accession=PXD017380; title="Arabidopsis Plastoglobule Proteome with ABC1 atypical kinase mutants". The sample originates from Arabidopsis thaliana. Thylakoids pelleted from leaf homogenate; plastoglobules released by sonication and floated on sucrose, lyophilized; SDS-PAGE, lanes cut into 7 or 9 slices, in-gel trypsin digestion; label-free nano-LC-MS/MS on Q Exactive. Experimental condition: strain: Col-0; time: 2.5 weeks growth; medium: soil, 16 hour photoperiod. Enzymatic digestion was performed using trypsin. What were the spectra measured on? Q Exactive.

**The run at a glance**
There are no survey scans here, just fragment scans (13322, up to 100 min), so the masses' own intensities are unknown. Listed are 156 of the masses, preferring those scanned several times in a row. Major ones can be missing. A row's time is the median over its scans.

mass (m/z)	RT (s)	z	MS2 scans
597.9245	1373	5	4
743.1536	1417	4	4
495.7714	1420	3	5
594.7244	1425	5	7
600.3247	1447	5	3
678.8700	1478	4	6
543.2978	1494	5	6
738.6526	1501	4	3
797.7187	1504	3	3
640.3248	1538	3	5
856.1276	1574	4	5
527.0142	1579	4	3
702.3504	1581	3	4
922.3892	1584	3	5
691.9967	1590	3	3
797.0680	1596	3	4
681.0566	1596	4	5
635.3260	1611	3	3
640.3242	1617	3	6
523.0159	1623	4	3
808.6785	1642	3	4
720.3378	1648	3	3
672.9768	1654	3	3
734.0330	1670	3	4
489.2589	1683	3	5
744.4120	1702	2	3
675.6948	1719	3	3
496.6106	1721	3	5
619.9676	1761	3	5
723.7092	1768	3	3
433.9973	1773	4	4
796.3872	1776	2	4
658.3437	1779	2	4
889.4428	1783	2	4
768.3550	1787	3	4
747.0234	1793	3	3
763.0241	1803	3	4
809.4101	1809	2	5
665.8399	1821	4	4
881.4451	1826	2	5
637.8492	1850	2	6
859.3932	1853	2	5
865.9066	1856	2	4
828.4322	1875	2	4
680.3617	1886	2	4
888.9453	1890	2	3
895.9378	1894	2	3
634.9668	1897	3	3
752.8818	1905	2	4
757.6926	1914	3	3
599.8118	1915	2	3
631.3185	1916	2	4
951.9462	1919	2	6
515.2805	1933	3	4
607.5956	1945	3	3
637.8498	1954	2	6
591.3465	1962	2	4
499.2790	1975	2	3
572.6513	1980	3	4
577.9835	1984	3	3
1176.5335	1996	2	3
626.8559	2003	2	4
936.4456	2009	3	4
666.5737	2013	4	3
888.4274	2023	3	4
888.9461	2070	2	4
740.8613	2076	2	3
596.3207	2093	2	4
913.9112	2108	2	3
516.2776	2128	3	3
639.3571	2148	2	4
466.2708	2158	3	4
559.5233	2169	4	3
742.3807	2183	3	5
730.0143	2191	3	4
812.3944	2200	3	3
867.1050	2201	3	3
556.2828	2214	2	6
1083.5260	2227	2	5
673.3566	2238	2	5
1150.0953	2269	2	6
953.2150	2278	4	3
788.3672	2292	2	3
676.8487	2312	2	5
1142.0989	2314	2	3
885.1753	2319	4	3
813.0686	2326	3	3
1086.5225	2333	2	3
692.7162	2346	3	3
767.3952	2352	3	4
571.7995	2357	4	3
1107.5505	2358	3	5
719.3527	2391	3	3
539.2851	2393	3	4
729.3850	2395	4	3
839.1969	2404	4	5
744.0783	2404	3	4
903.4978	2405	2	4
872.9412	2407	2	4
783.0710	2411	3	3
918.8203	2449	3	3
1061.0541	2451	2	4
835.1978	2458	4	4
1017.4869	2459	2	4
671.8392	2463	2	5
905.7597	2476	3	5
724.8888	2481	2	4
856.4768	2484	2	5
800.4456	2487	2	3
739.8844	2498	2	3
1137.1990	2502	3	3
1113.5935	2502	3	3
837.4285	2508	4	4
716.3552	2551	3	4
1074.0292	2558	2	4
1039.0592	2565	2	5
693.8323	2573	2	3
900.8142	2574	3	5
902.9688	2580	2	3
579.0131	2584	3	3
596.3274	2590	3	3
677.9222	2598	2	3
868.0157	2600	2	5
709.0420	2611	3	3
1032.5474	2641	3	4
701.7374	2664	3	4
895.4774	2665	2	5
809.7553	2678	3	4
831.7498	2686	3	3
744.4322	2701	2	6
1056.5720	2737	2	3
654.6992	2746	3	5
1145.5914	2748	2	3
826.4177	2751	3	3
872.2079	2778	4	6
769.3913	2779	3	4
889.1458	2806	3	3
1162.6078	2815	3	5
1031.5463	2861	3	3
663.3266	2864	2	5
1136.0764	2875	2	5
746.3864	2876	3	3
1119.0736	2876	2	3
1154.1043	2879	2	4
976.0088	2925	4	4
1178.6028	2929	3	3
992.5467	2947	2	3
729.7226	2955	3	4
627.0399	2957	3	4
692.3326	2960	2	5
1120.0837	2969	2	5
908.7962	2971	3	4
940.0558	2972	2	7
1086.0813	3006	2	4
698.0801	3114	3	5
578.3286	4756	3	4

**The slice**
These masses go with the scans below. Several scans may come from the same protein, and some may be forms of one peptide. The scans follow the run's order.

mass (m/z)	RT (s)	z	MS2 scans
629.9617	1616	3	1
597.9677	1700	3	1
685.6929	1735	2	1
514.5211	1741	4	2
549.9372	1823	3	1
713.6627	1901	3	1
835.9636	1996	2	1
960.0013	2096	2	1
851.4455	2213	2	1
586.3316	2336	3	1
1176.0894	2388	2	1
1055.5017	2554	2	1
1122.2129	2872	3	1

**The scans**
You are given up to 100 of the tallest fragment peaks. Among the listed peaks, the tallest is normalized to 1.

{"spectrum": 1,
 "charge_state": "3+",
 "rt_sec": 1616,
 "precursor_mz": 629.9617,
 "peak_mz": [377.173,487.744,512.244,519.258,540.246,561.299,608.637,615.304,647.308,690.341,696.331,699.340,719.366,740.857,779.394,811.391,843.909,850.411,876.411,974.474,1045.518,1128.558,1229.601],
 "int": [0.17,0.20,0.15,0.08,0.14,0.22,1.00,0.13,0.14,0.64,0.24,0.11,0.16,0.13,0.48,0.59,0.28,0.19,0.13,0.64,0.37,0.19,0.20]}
Plausible peptides:
#1 HEGATVTM[+15.9949]AHFESAIDR (0.90)
Annotation: 487.744: y8^2, 561.299: y5, 615.304: y11-64^2, 647.308: y11^2, 690.341: y6, 696.331: b7, 779.394: y15-64^2, 811.391: y15^2, 850.411: b9-64, 974.474: y8, 1045.518: y9, 1229.601: y11-64

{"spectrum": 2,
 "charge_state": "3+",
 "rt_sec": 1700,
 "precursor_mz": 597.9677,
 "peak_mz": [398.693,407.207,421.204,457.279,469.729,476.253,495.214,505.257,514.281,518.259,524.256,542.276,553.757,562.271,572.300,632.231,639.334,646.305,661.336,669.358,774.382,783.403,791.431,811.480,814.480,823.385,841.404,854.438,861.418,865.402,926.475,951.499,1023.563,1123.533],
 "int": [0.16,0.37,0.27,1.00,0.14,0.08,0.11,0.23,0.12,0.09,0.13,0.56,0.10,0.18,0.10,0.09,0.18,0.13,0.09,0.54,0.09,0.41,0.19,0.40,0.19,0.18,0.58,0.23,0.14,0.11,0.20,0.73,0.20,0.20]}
Plausible peptides:
#1 KFEHPW[+15.9949]PANPDPNVK (0.65)
#2 KFEHP[+15.9949]WPANPDPNVK (0.10)
#3 other (0.25)
The site of the modification is ambiguous.
Annotation (best match): 421.204: b6^2, 457.279: y4, 469.729: b7^2, 476.253: y9^2, 505.257: b8^2, 514.281: a4, 524.256: b4-18, 542.276: b4, 553.757: b9-17^2, 562.271: b9^2, 572.300: y5, 639.334: b5, 669.358: y6, 783.403: y7, 823.385: b14^2, 841.404: b6, 854.438: y8, 951.499: y9, 1123.533: b9

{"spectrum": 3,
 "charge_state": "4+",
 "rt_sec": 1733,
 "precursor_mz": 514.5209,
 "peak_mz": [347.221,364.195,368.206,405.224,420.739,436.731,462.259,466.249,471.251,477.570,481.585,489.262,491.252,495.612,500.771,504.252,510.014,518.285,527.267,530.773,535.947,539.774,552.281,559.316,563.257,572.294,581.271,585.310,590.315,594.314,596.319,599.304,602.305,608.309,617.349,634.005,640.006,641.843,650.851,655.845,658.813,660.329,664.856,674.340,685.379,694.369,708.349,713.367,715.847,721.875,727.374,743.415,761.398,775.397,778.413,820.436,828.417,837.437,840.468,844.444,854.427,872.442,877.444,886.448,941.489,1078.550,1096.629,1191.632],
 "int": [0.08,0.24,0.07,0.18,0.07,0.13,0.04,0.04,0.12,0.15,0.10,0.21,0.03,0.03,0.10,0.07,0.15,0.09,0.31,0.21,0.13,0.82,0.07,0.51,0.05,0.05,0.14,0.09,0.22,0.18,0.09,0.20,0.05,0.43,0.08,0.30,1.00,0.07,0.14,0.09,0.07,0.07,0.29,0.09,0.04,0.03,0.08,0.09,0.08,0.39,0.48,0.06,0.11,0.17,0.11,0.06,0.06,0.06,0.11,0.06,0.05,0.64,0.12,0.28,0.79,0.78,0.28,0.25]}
Plausible peptides:
#1 HPNRPTFLDHIHNITDK (0.90)
Annotation: 364.195: y6^2, 368.206: internal PNR, 420.739: y7^2, 489.262: y8^2, 510.014: precursor-18^4, 527.267: b13^3, 530.773: b9-18^2, 539.774: b9^2, 572.294: y5-18, 590.315: y5, 594.314: y10-18^2, 599.304: b10-18^2, 602.305: b5, 608.309: b10^2, 640.006: y16^3, 655.845: b11-18^2, 664.856: b11^2, 727.374: y6, 840.468: y7, 1078.550: b9

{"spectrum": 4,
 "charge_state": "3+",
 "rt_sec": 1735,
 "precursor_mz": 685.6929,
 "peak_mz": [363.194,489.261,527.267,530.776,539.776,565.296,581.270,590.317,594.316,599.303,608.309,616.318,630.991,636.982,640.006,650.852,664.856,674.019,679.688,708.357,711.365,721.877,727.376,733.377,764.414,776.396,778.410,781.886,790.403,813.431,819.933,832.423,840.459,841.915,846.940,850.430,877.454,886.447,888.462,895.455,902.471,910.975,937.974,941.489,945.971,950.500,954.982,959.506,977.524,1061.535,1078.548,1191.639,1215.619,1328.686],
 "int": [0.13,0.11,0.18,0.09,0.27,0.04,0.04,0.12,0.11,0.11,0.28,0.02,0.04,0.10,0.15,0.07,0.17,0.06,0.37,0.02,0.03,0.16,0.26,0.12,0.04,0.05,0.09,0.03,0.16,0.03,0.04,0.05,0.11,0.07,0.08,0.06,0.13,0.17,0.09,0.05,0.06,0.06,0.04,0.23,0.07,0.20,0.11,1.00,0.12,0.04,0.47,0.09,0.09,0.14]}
The same neutral mass as scan 3, at another charge and at about the same time. Recurring here: scan 3's b9^2, b10^2, b11^2, y5, y6, y7, y8^2 and y16^3.
Plausible peptides:
#1 HPNRPTFLDHIHNITDK (0.99)
Annotation: 363.194: y3, 489.261: y8^2, 530.776: b9-18^2, 539.776: b9^2, 590.317: y5, 594.316: y10-18^2, 599.303: b10-18^2, 608.309: b10^2, 640.006: y16^3, 664.856: b11^2, 679.688: precursor-18^3, 727.376: y6, 733.377: b12^2, 781.886: b13-17^2, 790.403: b13^2, 832.423: b7-18, 840.459: y7, 846.940: b14^2, 850.430: b7, 888.462: b15-18^2, 902.471: y15-17^2, 910.975: y15^2, 945.971: b16-18^2, 950.500: y16-18^2, 954.982: b16^2, 959.506: y16^2, 977.524: y8, 1061.535: b9-17, 1078.548: b9, 1215.619: b10, 1328.686: b11

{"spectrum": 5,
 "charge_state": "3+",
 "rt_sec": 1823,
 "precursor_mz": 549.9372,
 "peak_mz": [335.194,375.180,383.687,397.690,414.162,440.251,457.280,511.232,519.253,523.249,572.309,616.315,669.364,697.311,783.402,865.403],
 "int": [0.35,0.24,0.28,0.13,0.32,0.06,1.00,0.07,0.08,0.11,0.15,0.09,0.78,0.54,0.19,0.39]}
Plausible peptides:
#1 FEHPWPANPDPNVK (0.99)
Annotation: 383.687: y7-17^2, 397.690: b6^2, 440.251: y4-17, 457.280: y4, 511.232: b4, 572.309: y5, 669.364: y6, 697.311: b5, 783.402: y7, 865.403: b7

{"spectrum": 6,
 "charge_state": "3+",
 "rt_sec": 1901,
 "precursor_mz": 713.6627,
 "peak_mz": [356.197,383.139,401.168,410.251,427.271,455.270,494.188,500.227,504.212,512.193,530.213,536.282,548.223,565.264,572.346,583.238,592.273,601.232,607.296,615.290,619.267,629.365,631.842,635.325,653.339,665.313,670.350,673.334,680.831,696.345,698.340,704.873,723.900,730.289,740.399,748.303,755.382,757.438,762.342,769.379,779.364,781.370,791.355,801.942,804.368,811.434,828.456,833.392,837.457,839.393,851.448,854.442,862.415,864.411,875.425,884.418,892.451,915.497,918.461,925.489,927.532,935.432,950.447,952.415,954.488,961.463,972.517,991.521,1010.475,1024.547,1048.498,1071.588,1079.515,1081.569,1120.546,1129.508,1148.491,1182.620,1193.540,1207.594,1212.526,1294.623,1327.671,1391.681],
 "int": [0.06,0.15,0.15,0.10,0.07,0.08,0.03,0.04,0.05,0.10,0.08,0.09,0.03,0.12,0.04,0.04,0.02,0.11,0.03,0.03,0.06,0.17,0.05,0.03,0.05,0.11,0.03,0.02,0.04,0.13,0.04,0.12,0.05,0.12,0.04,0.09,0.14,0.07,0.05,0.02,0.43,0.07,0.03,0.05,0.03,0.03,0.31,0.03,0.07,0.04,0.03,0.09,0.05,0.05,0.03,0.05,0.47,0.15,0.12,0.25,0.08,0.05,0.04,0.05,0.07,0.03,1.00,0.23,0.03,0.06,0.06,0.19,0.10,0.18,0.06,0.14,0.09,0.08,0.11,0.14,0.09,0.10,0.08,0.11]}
Plausible peptides:
#1 ETSTEAEPSSEVLNEM[+15.9949]IEK (0.99)
Annotation: 401.168: b4-18, 504.212: internal LNEM[+15.9949], 530.213: b5-18, 536.282: y4, 548.223: b5, 619.267: b6, 665.313: y5, 696.345: y12^2, 730.289: b7-18, 748.303: b7, 762.342: y6-17, 779.364: y6, 828.456: y7-64, 875.425: y7-17, 892.451: y7, 991.521: y8, 1207.594: y10, 1294.623: y11, 1391.681: y12

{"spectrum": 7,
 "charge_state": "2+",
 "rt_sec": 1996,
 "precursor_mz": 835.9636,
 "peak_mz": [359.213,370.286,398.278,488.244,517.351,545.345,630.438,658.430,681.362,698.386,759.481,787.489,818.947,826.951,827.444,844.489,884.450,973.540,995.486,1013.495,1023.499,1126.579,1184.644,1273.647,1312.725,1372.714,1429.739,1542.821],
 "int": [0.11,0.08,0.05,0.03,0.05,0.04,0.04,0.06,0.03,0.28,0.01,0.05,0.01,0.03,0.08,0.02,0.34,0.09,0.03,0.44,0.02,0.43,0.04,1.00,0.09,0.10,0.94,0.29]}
Plausible peptides:
#1 KIGVFIEGEPIEPSR (0.99)
Annotation: 398.278: b4, 488.244: y4, 517.351: a5, 545.345: b5, 630.438: a6, 658.430: b6, 681.362: y6-17, 698.386: y6, 826.951: precursor-18^2, 827.444: precursor-17^2, 844.489: b8, 884.450: y8, 973.540: b9, 995.486: y9-18, 1013.495: y9, 1126.579: y10, 1273.647: y11, 1312.725: b12, 1372.714: y12, 1429.739: y13, 1542.821: y14

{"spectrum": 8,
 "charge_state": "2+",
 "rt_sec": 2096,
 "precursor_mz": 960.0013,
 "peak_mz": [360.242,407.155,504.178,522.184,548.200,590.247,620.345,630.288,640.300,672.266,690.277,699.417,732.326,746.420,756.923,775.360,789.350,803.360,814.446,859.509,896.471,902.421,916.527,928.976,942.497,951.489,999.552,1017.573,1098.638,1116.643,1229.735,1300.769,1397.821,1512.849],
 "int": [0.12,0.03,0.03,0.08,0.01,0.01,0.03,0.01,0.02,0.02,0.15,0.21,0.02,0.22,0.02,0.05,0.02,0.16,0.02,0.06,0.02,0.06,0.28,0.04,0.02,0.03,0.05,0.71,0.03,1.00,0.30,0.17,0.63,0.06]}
Plausible peptides:
#1 AGYDDPAIVTGIGTIDGKR (0.99)
Annotation: 360.242: y3, 407.155: b4, 504.178: b5-18, 522.184: b5, 672.266: b7-18, 690.277: b7, 699.417: y14^2, 746.420: y7, 756.923: y15^2, 803.360: b8, 814.446: y16^2, 859.509: y8, 902.421: b9, 916.527: y9, 951.489: precursor-17^2, 999.552: y10-18, 1017.573: y10, 1098.638: y11-18, 1116.643: y11, 1229.735: y12, 1300.769: y13, 1397.821: y14, 1512.849: y15

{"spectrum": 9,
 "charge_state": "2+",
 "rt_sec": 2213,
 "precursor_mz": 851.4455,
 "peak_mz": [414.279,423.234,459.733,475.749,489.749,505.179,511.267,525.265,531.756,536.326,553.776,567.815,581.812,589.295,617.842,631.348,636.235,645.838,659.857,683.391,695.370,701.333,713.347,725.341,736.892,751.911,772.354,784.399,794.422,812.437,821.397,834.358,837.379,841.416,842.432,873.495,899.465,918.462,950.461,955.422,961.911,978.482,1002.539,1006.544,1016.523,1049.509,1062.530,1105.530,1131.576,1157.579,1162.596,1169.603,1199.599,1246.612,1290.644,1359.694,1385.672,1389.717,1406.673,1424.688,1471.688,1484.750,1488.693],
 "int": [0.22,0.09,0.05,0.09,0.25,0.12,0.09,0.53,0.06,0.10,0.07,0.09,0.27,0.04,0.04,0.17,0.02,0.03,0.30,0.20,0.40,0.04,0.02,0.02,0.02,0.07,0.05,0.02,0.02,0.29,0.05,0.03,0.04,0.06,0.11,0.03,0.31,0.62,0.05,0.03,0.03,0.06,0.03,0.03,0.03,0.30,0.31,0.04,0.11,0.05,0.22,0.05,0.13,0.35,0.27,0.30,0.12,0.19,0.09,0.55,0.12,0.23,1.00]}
Plausible peptides:
#1 TGAIIDEEVRDWVAK (0.90)
Annotation: 736.892: y12^2, 873.495: y7, 1002.539: y8, 1131.576: y9, 1199.599: b11, 1246.612: y10, 1359.694: y11, 1385.672: b12, 1484.750: b13
Further peaks fit a co-eluting peptide: LVAYHEAGHALVGALMPEYDPVAK, charge 3, m/z 851.11; its peaks: 784.399: b7, 841.416: b8, 918.462: y8, 978.482: b9, 1162.596: b11, 1290.644: y12, 1389.717: y13

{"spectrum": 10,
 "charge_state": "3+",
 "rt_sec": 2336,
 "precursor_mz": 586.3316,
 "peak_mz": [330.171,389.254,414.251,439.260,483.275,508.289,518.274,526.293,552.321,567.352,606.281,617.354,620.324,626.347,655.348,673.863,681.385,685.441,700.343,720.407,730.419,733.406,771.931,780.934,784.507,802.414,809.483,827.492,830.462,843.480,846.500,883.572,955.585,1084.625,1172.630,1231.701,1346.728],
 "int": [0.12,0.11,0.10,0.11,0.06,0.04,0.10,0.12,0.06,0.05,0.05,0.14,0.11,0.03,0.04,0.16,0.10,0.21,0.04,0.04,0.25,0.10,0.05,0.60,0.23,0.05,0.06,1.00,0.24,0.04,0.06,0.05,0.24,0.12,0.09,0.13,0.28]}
Plausible peptides:
#1 PVTLDFEKPLVELEK (0.99)
Annotation: 414.251: y7^2, 439.260: internal PLVE, 508.289: b5-18, 518.274: y4, 526.293: b5, 617.354: y5, 655.348: b6-18, 673.863: y11^2, 681.385: internal PLVELE, 730.419: y12^2, 771.931: y13-18^2, 780.934: y13^2, 802.414: b7, 809.483: y7-18, 827.492: y7, 830.462: y14^2, 955.585: y8, 1084.625: y9, 1231.701: y10, 1346.728: y11

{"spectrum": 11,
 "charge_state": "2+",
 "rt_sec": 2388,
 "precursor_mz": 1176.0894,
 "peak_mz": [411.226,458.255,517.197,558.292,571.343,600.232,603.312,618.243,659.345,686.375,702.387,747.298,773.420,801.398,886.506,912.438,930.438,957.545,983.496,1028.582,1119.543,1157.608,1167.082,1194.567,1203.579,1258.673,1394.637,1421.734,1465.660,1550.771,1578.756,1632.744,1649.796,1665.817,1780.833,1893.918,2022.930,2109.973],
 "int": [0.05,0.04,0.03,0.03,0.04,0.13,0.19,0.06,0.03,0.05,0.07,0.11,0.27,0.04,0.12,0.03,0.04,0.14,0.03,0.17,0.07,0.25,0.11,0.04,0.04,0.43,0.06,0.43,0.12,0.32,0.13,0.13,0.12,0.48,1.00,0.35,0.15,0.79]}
Plausible peptides:
#1 LKSEIDDEYTEAAIAVGLEER (0.99)
Annotation: 458.255: b4, 571.343: b5, 603.312: y5, 686.375: b6, 702.387: y6, 773.420: y7, 801.398: b7, 886.506: y8, 912.438: b8-18, 930.438: b8, 957.545: y9, 1028.582: y10, 1119.543: y20^2, 1157.608: y11, 1167.082: precursor-18^2, 1194.567: b10, 1258.673: y12, 1394.637: b12, 1421.734: y13, 1465.660: b13, 1550.771: y14, 1578.756: b14, 1632.744: b15-17, 1649.796: b15, 1665.817: y15, 1780.833: y16, 1893.918: y17, 2022.930: y18, 2109.973: y19

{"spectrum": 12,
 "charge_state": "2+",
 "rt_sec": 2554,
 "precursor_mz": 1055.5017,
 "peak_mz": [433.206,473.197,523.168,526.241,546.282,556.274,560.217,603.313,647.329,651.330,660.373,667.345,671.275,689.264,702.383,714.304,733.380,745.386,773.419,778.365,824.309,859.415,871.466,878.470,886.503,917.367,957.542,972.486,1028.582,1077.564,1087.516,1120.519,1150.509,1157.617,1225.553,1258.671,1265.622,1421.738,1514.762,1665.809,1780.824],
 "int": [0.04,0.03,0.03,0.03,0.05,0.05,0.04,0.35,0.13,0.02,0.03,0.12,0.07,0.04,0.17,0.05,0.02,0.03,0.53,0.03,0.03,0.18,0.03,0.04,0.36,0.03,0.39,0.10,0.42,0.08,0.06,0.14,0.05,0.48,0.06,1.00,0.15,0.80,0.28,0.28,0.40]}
Relative to scan 11, this peptide measures about 241.18 Da lighter. The peaks in common include scan 11's y8, y9, y10, y11, y12, y13, y15 and y16. Shifted by that mass: that scan's b7 to 560.217 (b5 here), b8 to 689.264 (b6 here).
Plausible peptides:
#1 SEIDDEYTEAAIAVGLEER (0.99)
Annotation: 433.206: y3, 523.168: internal DDEY, 546.282: y4, 560.217: b5, 603.313: y5, 689.264: b6, 702.383: y6, 773.419: y7, 886.503: y8, 957.542: y9, 1028.582: y10, 1157.617: y11, 1258.671: y12, 1421.738: y13, 1665.809: y15, 1780.824: y16

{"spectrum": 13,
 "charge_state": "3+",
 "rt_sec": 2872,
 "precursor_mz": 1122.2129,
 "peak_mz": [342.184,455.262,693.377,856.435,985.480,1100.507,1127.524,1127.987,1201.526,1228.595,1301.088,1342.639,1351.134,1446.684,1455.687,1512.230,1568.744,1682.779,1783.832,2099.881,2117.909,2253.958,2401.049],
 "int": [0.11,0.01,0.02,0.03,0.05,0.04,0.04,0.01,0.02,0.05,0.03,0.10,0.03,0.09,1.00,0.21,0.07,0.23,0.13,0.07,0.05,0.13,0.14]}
Plausible peptides:
#1 NNIIPLVTVFHW[+31.9898]DTPQDLEDEYGGFLSGR (0.35)
#2 other (0.65)
Annotation: 342.184: b3, 455.262: b4, 693.377: y7, 856.435: y8, 985.480: y9, 1100.507: y10, 1301.088: y22^2, 1342.639: y12, 1446.684: y25-18^2, 1455.687: y25^2, 1512.230: y26^2, 1682.779: y15, 1783.832: y16, 2099.881: y18-17, 2253.958: y19, 2401.049: y20

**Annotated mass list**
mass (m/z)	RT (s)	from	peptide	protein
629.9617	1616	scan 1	HEGATVTM[+15.9949]AHFESAIDR	FTSH3
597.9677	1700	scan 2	KFEHPW[+15.9949]PANPDPNVK (uncertain)	CAC3, if the peptide is right
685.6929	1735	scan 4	HPNRPTFLDHIHNITDK	CAC3
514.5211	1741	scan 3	HPNRPTFLDHIHNITDK	CAC3
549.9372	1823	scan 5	FEHPWPANPDPNVK	CAC3
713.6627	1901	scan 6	ETSTEAEPSSEVLNEM[+15.9949]IEK	CAC3
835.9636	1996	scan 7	KIGVFIEGEPIEPSR	CAC3
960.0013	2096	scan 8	AGYDDPAIVTGIGTIDGKR	CAC3
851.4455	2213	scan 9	TGAIIDEEVRDWVAK	FTSH3
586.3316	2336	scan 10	PVTLDFEKPLVELEK	CAC3
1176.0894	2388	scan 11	LKSEIDDEYTEAAIAVGLEER	CAC3
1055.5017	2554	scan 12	SEIDDEYTEAAIAVGLEER	CAC3
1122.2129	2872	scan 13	NNIIPLVTVFHW[+31.9898]DTPQDLEDEYGGFLSGR (only a guess)	BGLU18, if the peptide is right

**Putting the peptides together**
- Scans 1 and 9: 2 peptides of ATP-dependent zinc metalloprotease FTSH 3, mitochondrial (FTSH3, Q84WU8). These scans cover residues 547-563 and 705-719 of its 809 residues.
- Scans 3, 4, 5, 6, 7, 8, 10, 11 and 12: 8 peptides of Acetyl-coenzyme A carboxylase carboxyl transferase subunit alpha, chloroplastic (CAC3, Q9LD43). These scans cover residues 63-76, 95-109, 158-174, 183-201, 404-418 and 451-490 of its 769 residues. Scan 2 may belong here too.